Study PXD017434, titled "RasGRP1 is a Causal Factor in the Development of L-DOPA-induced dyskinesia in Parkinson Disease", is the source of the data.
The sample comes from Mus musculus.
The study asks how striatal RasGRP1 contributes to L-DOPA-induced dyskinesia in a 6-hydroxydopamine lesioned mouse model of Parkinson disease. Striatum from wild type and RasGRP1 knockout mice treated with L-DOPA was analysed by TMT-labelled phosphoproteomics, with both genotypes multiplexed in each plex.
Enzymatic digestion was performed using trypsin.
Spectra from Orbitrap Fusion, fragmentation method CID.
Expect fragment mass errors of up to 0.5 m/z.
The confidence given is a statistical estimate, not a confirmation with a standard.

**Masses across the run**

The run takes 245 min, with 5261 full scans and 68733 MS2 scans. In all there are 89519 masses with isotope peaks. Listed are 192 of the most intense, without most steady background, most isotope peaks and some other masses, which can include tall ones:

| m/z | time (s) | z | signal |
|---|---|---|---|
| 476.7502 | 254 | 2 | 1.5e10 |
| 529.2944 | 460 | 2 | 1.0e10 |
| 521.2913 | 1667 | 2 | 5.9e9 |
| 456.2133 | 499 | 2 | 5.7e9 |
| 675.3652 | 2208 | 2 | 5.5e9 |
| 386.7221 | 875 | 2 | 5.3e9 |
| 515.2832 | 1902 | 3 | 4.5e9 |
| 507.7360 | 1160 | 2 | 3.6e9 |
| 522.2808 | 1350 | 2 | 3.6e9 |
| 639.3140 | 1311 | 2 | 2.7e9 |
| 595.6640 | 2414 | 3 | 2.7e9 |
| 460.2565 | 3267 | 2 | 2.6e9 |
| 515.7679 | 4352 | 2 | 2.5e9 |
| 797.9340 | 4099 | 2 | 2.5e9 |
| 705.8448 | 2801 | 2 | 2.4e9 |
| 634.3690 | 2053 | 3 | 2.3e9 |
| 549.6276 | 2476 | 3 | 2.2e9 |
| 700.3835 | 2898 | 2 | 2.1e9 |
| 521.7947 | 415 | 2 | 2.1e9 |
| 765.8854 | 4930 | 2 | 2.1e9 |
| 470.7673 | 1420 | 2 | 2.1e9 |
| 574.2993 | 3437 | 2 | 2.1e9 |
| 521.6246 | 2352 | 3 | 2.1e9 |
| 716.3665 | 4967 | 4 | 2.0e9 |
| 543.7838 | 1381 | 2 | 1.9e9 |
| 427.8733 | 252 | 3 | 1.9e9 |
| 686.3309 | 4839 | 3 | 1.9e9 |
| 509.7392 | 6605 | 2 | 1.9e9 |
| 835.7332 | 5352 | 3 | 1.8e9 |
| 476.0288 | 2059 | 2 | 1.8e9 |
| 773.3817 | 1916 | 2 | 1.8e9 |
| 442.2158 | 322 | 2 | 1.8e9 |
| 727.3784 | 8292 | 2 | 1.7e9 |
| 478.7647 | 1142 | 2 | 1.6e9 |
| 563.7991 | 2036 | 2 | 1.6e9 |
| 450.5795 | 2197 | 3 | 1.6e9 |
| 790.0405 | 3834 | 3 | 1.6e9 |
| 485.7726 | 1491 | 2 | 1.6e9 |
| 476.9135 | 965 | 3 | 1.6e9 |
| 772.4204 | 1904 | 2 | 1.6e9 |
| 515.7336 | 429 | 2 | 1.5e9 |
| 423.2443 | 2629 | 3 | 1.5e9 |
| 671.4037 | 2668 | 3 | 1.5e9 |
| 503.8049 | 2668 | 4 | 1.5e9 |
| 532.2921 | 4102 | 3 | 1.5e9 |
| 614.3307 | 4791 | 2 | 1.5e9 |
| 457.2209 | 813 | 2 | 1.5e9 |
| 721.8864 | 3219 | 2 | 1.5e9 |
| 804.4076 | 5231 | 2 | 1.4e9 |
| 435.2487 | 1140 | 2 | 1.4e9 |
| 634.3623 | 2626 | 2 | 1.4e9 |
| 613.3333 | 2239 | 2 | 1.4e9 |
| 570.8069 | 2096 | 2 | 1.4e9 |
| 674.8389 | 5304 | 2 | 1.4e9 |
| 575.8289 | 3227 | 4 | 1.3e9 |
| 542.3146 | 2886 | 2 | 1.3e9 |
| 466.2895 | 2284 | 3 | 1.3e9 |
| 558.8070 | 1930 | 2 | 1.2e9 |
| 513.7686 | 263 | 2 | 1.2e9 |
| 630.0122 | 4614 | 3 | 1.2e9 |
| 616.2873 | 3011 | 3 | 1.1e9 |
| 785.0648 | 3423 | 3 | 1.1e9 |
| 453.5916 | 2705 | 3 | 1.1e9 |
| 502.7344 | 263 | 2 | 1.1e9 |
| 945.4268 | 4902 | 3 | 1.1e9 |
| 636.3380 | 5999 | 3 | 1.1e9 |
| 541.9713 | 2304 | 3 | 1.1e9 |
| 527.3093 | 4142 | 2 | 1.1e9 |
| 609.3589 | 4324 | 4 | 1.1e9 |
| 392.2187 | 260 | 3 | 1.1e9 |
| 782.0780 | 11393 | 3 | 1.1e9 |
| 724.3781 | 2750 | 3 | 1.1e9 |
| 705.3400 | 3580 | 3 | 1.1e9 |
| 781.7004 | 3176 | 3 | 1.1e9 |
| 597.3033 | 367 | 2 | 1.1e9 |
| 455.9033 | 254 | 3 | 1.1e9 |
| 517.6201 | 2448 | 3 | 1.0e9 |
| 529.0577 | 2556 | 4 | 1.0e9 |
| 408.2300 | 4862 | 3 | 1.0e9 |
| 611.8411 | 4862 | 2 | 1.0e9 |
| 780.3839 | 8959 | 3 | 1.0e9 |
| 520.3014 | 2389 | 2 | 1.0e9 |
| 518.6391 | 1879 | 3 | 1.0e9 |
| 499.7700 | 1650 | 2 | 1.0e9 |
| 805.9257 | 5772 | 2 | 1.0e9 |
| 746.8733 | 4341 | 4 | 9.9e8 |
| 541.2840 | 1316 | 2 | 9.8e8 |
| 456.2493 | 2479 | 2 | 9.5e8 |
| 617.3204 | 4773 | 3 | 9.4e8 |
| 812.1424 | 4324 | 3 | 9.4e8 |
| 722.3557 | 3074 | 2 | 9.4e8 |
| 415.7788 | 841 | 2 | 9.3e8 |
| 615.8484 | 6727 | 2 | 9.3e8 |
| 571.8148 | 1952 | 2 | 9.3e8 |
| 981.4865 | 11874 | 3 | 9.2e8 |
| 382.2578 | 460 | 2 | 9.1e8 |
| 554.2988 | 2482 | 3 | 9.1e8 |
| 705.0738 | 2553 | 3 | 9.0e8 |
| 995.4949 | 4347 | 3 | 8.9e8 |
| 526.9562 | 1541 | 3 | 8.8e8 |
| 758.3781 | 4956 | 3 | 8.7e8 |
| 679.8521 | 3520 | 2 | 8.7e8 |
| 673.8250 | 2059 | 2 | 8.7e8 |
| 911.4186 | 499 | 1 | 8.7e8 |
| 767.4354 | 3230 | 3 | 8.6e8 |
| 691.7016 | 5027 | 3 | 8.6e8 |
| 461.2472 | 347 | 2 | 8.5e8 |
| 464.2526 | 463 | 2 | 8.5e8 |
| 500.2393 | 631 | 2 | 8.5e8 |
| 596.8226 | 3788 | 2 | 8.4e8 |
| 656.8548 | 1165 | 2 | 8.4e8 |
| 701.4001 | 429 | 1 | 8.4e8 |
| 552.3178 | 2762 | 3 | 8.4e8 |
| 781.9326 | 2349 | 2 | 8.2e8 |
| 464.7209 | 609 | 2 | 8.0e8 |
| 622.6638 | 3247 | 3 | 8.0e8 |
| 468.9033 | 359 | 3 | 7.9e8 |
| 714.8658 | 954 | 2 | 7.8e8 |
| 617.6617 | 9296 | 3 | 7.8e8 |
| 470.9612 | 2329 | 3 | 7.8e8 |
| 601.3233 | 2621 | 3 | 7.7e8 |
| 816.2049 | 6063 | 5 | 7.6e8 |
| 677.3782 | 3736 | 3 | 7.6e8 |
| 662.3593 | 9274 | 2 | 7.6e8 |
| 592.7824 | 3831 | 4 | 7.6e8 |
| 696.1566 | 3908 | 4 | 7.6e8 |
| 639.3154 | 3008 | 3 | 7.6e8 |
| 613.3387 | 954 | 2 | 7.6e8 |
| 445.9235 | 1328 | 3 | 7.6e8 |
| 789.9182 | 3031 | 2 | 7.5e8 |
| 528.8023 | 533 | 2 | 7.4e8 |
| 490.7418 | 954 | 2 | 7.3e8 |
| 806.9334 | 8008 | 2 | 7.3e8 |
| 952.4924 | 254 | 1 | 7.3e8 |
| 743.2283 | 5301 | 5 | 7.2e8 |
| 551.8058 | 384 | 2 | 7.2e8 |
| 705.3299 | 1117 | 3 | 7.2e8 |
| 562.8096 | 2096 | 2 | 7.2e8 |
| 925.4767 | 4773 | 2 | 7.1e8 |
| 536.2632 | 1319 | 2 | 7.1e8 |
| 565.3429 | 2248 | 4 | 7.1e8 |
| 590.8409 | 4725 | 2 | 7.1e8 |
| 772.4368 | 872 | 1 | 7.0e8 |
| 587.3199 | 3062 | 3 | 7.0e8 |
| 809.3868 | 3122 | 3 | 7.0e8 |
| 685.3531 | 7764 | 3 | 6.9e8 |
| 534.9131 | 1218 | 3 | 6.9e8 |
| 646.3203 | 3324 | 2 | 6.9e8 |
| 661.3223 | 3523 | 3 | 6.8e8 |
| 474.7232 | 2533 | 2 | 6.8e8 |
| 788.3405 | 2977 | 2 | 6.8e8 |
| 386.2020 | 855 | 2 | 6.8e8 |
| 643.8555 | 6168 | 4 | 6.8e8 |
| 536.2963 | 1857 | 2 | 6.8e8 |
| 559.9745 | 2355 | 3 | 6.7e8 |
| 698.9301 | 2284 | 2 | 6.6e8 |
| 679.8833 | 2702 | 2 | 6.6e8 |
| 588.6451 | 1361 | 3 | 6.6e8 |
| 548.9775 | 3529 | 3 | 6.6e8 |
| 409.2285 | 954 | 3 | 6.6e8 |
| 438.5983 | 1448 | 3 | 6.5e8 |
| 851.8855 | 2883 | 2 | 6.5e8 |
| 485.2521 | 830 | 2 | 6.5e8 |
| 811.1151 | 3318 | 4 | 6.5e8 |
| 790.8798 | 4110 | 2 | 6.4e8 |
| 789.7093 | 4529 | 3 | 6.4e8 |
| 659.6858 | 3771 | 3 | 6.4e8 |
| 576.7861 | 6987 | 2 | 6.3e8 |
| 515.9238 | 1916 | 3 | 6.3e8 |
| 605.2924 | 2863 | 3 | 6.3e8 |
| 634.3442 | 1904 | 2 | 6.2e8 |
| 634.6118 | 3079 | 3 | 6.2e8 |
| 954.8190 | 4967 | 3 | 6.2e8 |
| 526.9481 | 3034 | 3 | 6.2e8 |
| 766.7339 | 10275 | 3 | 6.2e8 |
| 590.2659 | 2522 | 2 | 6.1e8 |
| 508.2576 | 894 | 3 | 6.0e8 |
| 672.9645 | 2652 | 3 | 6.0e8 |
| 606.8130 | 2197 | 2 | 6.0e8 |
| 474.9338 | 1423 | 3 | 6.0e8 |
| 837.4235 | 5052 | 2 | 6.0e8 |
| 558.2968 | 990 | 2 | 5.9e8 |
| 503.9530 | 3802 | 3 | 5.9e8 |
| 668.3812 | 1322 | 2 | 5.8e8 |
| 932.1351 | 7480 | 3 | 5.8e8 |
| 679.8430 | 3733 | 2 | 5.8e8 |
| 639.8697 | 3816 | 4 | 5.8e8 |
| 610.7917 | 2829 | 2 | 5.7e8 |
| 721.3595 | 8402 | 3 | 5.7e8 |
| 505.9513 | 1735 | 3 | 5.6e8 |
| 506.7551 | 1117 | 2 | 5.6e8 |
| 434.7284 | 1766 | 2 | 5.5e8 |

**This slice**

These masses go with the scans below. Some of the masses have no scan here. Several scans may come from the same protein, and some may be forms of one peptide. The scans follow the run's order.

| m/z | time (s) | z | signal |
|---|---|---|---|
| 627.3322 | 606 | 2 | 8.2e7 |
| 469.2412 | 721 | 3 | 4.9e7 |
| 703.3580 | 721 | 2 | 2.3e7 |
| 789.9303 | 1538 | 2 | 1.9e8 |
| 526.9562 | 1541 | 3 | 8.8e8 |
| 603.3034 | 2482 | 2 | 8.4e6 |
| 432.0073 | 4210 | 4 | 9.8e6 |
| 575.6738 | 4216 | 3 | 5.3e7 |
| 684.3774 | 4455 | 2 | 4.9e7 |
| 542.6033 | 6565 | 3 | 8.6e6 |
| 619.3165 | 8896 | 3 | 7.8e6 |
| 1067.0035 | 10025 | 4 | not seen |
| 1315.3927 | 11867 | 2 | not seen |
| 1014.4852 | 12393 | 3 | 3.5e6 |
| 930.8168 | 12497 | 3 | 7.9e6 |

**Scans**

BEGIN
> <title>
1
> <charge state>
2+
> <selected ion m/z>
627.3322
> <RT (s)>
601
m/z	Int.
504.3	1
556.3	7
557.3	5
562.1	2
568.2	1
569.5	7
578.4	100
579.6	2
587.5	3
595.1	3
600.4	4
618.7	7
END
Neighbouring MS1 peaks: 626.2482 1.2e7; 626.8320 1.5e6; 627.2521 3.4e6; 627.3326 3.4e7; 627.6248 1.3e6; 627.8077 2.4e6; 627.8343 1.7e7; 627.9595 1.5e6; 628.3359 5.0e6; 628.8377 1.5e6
Assigned peaks: 556.3 b3-H3PO4 | 578.4 precursor-H3PO4²⁺ | 600.4 y5
Ranking:
1. [TMT6plex]-RTS[Phospho]PVQTR | 50%
2. [TMT6plex]-RT[Phospho]SPVQTR | 5%
3. another sequence or form | 45%

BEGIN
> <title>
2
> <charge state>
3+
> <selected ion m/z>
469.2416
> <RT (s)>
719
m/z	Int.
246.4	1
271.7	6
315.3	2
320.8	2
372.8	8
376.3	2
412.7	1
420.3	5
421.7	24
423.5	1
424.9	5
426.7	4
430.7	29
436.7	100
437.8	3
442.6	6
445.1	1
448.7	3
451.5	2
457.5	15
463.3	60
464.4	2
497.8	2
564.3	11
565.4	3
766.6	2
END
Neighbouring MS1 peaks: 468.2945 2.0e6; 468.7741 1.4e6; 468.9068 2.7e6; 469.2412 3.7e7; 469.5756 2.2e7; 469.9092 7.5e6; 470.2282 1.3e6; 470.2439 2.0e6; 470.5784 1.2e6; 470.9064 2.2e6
Assigned peaks: 271.7 b3-H3PO4²⁺ | 315.3 b4-H3PO4²⁺ | 372.8 b5-H3PO4²⁺ | 376.3 y1 | 421.7 b5²⁺ | 436.7 precursor-H3PO4³⁺ | 463.3 y2 | 464.4 y2+i | 564.3 y3 | 565.4 y3+i | 766.6 y5
Ranking:
1. [TMT6plex]-RSS[Phospho]SDTSK[TMT6plex] | 50%
2. [TMT6plex]-RS[Phospho]SSDTSK[TMT6plex] | 45%

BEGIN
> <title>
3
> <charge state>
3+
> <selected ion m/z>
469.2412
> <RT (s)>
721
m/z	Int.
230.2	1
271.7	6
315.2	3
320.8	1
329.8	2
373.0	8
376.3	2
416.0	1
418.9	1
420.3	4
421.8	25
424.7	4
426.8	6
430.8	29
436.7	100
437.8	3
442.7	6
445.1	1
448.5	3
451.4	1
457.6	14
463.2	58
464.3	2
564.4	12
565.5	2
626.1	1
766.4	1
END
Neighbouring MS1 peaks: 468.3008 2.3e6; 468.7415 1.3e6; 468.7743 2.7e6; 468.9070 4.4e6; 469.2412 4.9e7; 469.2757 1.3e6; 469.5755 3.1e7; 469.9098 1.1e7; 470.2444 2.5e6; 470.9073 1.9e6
Assigned peaks: 271.7 b3-H3PO4²⁺ | 315.2 b4-H3PO4²⁺ | 373.0 b5-H3PO4²⁺ | 421.8 b5²⁺ | 436.7 precursor-H3PO4³⁺ | 463.2 y2 | 464.3 y2+i | 564.4 y3 | 565.5 y3+i | 766.4 y5
Ranking:
1. [TMT6plex]-RSS[Phospho]SDTSK[TMT6plex] | 50%
2. [TMT6plex]-RS[Phospho]SSDTSK[TMT6plex] | 45%

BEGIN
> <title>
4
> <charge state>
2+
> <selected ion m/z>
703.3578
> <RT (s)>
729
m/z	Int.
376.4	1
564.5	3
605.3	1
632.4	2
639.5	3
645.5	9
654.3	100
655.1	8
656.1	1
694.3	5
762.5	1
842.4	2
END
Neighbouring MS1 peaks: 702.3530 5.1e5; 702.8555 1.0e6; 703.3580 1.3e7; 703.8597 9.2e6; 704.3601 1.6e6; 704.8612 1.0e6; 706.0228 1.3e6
Assigned peaks: 376.4 y1 | 564.5 y3 | 654.3 precursor-H3PO4²⁺ | 694.3 precursor-H2O²⁺ | 842.4 b5
Ranking:
1. [TMT6plex]-RSSS[Phospho]DTSK[TMT6plex] | 30%
2. [TMT6plex]-RS[Phospho]SSDTSK[TMT6plex] | 30%
3. [TMT6plex]-RSS[Phospho]SDTSK[TMT6plex] | 25%
4. another sequence or form | 15%

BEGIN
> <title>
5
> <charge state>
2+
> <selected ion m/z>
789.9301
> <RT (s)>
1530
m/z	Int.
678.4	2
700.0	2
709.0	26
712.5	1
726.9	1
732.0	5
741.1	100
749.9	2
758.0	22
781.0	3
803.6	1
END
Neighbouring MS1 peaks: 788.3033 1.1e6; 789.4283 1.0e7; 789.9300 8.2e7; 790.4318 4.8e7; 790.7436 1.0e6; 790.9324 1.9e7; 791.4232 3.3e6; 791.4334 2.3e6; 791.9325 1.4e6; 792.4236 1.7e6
Assigned peaks: 741.1 precursor-H3PO4²⁺ | 781.0 precursor-H2O²⁺ | 803.6 b3-H3PO4
Ranking:
1. [TMT6plex]-K[TMT6plex]M[Oxidation]S[Phospho]SSGAK[TMT6plex] | 50%
2. another sequence or form | 50%

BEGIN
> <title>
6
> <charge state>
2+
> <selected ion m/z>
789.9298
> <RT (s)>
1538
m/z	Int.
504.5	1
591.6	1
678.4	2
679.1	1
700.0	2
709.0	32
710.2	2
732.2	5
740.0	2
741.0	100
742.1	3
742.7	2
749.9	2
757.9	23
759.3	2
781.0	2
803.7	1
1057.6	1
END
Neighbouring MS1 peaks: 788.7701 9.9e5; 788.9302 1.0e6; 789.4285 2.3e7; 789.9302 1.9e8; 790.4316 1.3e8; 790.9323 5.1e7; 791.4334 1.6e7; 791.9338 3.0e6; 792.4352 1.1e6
Assigned peaks: 504.5 y3 | 741.0 precursor-H3PO4²⁺ | 803.7 b3-H3PO4
Ranking:
1. [TMT6plex]-K[TMT6plex]M[Oxidation]S[Phospho]SSGAK[TMT6plex] | 85%
2. another sequence or form | 15%

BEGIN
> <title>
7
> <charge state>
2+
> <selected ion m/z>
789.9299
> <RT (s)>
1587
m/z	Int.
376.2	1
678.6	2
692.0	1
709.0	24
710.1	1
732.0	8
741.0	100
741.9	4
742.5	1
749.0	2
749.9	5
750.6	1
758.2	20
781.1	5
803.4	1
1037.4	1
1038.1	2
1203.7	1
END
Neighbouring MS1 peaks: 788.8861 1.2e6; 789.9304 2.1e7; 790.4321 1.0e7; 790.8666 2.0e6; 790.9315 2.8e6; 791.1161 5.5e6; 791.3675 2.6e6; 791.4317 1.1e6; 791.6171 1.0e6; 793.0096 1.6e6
Assigned peaks: 741.0 precursor-H3PO4²⁺ | 781.1 precursor-H2O²⁺ | 803.4 b3-H3PO4 | 1203.7 b7
Ranking:
1. [TMT6plex]-K[TMT6plex]M[Oxidation]S[Phospho]SSGAK[TMT6plex] | 70%
2. [TMT6plex]-K[TMT6plex]M[Oxidation]SSS[Phospho]GAK[TMT6plex] | 10%
3. [TMT6plex]-K[TMT6plex]M[Oxidation]SS[Phospho]SGAK[TMT6plex] | 10%

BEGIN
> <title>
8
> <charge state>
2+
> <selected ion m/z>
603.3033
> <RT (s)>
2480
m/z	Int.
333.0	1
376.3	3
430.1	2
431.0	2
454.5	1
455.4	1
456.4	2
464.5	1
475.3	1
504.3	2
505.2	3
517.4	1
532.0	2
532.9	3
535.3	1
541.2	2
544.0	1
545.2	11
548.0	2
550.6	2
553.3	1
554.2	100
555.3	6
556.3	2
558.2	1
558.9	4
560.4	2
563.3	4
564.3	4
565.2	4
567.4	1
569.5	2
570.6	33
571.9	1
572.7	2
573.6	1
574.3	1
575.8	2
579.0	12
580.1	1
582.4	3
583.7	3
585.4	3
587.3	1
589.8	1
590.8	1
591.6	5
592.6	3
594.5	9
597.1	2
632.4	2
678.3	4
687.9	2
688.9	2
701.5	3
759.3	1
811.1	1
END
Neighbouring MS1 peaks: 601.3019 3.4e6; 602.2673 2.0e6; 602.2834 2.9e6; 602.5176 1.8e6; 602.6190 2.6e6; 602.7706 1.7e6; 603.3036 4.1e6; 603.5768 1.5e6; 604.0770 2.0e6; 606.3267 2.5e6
Assigned peaks: 376.3 y1 | 430.1 b2-H3PO4 | 504.3 y3 | 554.2 precursor-H3PO4²⁺ | 594.5 precursor-H2O²⁺
Ranking:
1. [TMT6plex]-MS[Phospho]SSGAK[TMT6plex] | 85%
2. [TMT6plex]-MSS[Phospho]SGAK[TMT6plex] | 10%

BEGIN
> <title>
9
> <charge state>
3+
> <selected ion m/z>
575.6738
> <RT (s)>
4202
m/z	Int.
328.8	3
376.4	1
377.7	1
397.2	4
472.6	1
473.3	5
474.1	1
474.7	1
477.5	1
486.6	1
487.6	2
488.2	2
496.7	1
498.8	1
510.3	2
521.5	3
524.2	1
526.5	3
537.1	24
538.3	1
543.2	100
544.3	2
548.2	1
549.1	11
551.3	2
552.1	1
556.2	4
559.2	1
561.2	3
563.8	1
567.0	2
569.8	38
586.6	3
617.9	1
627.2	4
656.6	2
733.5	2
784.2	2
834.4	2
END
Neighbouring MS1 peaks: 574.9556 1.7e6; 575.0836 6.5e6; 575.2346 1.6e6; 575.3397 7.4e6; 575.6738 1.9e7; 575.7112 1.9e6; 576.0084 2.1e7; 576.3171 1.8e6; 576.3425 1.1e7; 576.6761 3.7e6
Assigned peaks: 328.8 b2-H3PO4²⁺ | 397.2 b3-H3PO4²⁺ | 473.3 y2 | 521.5 b5-H3PO4²⁺ | 543.2 precursor-H3PO4³⁺ | 586.6 y3 | 733.5 y4
Ranking:
1. [TMT6plex]-K[TMT6plex]S[Phospho]HTFLPK[TMT6plex] | 98%

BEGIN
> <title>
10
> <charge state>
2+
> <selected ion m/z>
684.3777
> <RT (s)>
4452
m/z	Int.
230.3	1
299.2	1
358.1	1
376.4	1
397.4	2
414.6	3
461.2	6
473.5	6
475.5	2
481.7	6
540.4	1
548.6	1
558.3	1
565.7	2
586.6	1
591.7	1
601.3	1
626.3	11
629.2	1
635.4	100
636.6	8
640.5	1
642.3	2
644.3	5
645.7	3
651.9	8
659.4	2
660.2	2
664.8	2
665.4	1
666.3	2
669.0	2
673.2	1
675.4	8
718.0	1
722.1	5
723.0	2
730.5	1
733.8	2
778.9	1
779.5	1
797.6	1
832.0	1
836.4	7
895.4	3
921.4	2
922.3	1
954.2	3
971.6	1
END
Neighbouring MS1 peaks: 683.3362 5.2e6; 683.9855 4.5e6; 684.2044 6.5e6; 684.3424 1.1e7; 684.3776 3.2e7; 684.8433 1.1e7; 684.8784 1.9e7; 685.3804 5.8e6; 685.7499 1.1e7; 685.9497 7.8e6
Assigned peaks: 473.5 y2 | 797.6 b5-H3PO4 | 895.4 b5
Ranking:
1. [TMT6plex]-S[Phospho]HTFLPK[TMT6plex] | 80%
2. another sequence or form | 20%

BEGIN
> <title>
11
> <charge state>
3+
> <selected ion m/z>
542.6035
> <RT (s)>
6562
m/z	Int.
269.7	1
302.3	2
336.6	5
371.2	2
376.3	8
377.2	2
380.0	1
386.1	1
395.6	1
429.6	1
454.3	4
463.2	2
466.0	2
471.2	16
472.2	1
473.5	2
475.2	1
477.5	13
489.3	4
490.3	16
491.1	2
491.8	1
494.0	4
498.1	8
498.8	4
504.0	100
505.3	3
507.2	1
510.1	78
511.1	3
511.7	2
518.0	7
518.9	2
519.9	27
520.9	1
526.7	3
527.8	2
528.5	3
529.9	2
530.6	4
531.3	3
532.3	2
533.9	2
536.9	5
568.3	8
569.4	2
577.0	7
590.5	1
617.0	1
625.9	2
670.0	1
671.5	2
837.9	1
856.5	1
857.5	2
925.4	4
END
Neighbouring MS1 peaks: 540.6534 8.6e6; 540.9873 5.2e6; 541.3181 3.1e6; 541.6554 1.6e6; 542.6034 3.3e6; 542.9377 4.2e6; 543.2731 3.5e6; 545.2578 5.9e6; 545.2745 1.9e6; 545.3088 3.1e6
Assigned peaks: 376.3 y1 | 377.2 y1+i | 471.2 y6-NH3²⁺ or y6-H2O²⁺ | 490.3 y2 | 491.1 y2+i | 510.1 precursor-H3PO4³⁺ | 519.9 b8-H3PO4²⁺ | 577.0 b9-H3PO4²⁺ | 925.4 b7-H3PO4
Ranking:
1. [TMT6plex]-LTGS[Phospho]TSS[Phospho]LNK[TMT6plex] | 40%
2. [TMT6plex]-LT[Phospho]GSTSS[Phospho]LNK[TMT6plex] | 30%
3. [TMT6plex]-LTGST[Phospho]SS[Phospho]LNK[TMT6plex] | 10%
4. [TMT6plex]-LTGS[Phospho]TS[Phospho]SLNK[TMT6plex] | 5%
5. another sequence or form | 15%

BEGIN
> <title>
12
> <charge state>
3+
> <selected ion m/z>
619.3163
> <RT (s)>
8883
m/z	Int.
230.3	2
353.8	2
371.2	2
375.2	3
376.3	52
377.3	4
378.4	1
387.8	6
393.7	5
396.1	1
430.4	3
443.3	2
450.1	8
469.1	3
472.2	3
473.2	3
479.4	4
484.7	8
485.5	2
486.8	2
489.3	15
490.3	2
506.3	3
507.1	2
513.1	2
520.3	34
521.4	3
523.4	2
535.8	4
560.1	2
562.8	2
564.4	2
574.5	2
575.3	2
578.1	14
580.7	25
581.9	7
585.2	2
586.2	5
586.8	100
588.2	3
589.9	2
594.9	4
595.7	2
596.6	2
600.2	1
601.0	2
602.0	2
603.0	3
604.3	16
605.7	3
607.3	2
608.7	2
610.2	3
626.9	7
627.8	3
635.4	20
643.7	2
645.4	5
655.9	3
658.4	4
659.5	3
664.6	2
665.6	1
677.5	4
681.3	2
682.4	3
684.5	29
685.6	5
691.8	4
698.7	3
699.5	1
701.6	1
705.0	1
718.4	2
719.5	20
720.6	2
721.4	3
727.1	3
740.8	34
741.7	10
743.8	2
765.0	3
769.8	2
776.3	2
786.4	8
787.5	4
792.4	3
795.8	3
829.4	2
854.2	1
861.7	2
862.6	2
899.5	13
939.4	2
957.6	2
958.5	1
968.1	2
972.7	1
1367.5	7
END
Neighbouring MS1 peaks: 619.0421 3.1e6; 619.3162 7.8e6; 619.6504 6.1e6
Assigned peaks: 376.3 y1 | 377.3 y1+i | 430.4 y6-H3PO4²⁺ | 472.2 b2 | 479.4 y6²⁺ | 484.7 b6-H3PO4²⁺ | 489.3 y2 | 490.3 y2+i | 520.3 b7-H3PO4²⁺ | 535.8 y7²⁺ | 578.1 b8-H3PO4²⁺ | 586.8 precursor-H3PO4³⁺ | 604.3 y3 | 626.9 b8²⁺ | 635.4 b9-H3PO4²⁺ | 658.4 b3 | 684.5 b9²⁺ | 691.8 b10-H3PO4²⁺ | 719.5 y4 | 720.6 y4+i | 740.8 b10²⁺ | 786.4 b4 | 787.5 b4+i | 899.5 b5 | 957.6 y6 | 958.5 y6+i | 1367.5 b9
Ranking:
1. [TMT6plex]-NQWQLS[Phospho]ADDLK[TMT6plex] | 99%

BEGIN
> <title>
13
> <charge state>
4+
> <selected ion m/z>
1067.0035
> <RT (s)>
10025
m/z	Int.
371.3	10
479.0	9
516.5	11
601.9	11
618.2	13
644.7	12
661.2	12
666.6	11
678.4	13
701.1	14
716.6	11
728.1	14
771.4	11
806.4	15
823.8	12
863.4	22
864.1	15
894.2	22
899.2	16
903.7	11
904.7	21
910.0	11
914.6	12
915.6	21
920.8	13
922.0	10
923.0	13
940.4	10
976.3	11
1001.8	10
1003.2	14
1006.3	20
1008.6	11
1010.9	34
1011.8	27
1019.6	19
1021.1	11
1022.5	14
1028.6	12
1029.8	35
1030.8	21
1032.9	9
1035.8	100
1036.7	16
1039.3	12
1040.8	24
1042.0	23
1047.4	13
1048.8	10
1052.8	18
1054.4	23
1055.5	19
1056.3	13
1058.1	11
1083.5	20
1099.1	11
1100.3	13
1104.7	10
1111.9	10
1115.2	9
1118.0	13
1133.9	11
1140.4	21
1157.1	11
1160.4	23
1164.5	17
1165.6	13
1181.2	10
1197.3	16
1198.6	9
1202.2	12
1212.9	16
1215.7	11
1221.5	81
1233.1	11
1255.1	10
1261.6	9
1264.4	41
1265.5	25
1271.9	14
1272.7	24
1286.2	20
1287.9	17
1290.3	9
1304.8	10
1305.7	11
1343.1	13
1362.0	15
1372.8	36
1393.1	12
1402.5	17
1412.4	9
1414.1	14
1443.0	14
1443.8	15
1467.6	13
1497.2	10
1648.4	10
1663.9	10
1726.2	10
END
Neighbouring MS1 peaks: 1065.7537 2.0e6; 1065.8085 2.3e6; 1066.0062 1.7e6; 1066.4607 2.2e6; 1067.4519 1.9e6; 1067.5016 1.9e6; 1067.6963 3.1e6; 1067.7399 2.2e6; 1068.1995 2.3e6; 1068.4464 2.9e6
Assigned peaks: -
Ranking: none found

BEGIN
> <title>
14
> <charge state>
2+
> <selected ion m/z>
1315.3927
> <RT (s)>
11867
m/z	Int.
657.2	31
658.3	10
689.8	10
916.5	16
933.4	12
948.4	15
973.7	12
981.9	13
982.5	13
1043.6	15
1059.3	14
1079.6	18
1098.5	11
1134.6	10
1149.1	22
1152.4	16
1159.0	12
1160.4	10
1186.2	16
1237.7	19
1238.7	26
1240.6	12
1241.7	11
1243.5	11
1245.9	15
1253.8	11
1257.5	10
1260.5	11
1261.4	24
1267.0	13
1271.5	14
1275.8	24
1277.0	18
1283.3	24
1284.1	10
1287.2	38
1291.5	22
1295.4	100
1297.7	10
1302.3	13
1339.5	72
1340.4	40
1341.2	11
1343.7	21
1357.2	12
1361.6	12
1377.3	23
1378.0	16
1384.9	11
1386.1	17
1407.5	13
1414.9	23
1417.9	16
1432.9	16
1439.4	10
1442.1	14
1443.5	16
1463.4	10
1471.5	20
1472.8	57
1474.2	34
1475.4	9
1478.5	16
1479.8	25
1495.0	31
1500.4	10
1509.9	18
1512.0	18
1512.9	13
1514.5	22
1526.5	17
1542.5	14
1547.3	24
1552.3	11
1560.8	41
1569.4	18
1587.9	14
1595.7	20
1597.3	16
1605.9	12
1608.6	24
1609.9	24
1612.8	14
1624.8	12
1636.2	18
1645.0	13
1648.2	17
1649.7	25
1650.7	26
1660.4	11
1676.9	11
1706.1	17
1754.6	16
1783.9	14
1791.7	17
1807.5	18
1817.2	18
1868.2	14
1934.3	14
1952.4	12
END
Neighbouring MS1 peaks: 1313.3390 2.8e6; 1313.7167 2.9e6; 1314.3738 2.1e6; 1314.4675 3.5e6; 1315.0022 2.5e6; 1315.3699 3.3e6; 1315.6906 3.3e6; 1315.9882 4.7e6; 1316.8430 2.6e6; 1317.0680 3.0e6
Assigned peaks: -
Ranking: no reliable match

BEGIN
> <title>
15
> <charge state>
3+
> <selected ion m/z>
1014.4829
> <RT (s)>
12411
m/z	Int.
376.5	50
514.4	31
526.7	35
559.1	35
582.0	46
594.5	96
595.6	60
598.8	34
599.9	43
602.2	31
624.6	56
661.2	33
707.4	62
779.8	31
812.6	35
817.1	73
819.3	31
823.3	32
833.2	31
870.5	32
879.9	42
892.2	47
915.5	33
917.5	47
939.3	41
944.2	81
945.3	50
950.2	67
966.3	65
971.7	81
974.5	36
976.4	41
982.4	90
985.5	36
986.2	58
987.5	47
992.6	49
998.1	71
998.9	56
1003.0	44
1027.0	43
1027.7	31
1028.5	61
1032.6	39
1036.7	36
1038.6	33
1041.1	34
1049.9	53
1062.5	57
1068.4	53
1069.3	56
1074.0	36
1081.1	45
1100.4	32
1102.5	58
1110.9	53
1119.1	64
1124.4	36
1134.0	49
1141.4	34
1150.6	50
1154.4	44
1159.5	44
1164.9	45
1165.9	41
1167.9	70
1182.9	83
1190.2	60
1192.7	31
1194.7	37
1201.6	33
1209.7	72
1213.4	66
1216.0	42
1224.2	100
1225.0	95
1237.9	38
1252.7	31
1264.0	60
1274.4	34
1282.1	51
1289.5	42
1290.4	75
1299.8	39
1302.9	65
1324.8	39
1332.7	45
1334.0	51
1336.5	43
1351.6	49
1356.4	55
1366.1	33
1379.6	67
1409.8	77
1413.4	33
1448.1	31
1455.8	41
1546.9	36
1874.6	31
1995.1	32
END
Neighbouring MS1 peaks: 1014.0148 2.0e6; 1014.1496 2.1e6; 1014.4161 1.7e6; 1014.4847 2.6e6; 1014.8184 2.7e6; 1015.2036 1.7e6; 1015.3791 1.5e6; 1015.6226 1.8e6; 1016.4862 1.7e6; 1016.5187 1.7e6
Assigned peaks: 376.5 y1 | 594.5 y3 | 707.4 y4 | 1027.0 y16²⁺ | 1038.6 b16²⁺ | 1102.5 b7 | 1167.9 b18²⁺ | 1224.2 b19²⁺ | 1289.5 b20²⁺
Ranking:
1. [TMT6plex]-LYS[Phospho]LDSNLDDVDSLTDEEIMSK[TMT6plex] selected as M+1 | 20%
2. [TMT6plex]-LY[Phospho]SLDSNLDDVDSLTDEEIMSK[TMT6plex] selected as M+1 | 15%
3. another sequence or form | 65%

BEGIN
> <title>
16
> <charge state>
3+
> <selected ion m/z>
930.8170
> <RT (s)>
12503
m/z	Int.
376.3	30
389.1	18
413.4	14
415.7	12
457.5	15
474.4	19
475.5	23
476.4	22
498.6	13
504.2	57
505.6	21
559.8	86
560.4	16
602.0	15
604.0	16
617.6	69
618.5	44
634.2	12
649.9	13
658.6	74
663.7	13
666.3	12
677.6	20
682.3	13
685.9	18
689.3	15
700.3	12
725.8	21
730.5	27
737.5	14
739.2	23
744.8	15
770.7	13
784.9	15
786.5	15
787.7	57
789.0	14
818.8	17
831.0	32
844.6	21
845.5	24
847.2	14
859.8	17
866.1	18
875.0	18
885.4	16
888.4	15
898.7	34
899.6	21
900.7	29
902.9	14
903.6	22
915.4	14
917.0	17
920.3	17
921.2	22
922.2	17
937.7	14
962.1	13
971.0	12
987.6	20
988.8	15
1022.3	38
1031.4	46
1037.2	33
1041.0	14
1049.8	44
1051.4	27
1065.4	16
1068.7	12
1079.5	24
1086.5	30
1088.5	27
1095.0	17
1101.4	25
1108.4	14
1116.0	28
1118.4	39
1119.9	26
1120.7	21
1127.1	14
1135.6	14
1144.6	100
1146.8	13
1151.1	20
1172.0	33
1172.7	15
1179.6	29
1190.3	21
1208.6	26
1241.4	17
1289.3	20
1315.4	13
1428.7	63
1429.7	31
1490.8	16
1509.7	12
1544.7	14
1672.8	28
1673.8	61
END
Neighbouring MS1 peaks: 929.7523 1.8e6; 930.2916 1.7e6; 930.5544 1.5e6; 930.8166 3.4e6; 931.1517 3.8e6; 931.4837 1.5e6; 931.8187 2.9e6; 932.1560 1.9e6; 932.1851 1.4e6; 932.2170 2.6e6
Assigned peaks: 376.3 y1 | 504.2 y2 | 559.8 y8²⁺ | 617.6 y3 | 730.5 y4 | 787.7 y5 | 885.4 b13²⁺ | 921.2 b14²⁺ | 1022.3 b16-H2O²⁺ | 1031.4 b16²⁺ | 1088.5 b7 | 1118.4 y8 | 1428.7 b10 | 1429.7 b10+i | 1672.8 b12
Ranking:
1. [TMT6plex]-SLSQS[Phospho]FENLLDEPAYGLIQK[TMT6plex] | 45%
2. [TMT6plex]-SLS[Phospho]QSFENLLDEPAYGLIQK[TMT6plex] | 45%
3. [TMT6plex]-S[Phospho]LSQSFENLLDEPAYGLIQK[TMT6plex] | 10%

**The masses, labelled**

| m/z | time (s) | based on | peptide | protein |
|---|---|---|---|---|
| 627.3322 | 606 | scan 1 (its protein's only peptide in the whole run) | [TMT6plex]-RTS[Phospho]PVQTR (uncertain) | Faf1, if the peptide is right (rests on one peptide) |
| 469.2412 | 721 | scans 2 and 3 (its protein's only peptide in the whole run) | [TMT6plex]-RSS[Phospho]SDTSK[TMT6plex] (site uncertain) | Syt17 (rests on one peptide) |
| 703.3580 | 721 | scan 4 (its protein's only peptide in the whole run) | [TMT6plex]-RSSS[Phospho]DTSK[TMT6plex] (site uncertain) | Syt17 (rests on one peptide) |
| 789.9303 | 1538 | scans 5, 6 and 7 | [TMT6plex]-K[TMT6plex]M[Oxidation]S[Phospho]SSGAK[TMT6plex] | Cnp |
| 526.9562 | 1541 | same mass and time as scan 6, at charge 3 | [TMT6plex]-K[TMT6plex]M[Oxidation]S[Phospho]SSGAK[TMT6plex] | Cnp |
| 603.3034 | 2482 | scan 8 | [TMT6plex]-MS[Phospho]SSGAK[TMT6plex] (site uncertain) | Cnp |
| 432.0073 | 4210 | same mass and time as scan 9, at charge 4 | [TMT6plex]-K[TMT6plex]S[Phospho]HTFLPK[TMT6plex] | Cnp |
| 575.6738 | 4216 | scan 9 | [TMT6plex]-K[TMT6plex]S[Phospho]HTFLPK[TMT6plex] | Cnp |
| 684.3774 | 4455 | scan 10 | [TMT6plex]-S[Phospho]HTFLPK[TMT6plex] (uncertain) | Cnp, if the peptide is right |
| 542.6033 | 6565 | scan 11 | [TMT6plex]-LTGS[Phospho]TSS[Phospho]LNK[TMT6plex] (site uncertain) | Exoc1 |
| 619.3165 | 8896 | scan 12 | [TMT6plex]-NQWQLS[Phospho]ADDLK[TMT6plex] | Cnp |
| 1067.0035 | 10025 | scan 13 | unknown | - |
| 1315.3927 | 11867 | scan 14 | unknown | - |
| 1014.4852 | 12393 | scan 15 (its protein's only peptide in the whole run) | [TMT6plex]-LYS[Phospho]LDSNLDDVDSLTDEEIMSK[TMT6plex] selected as M+1 (only a guess) | Syt17, if the peptide is right (rests on one peptide) |
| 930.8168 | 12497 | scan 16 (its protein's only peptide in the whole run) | [TMT6plex]-SLSQS[Phospho]FENLLDEPAYGLIQK[TMT6plex] (site uncertain) | Tbc1d15 (rests on one peptide) |

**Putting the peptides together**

- Scans 6, 7, 8, 9 and 12: 4 peptides of 2',3'-cyclic-nucleotide 3'-phosphodiesterase (Cnp, P16330). These scans cover residues 8-15, 20-27 and 164-174 of its 420 residues. Scans 5 and 10 may belong here too.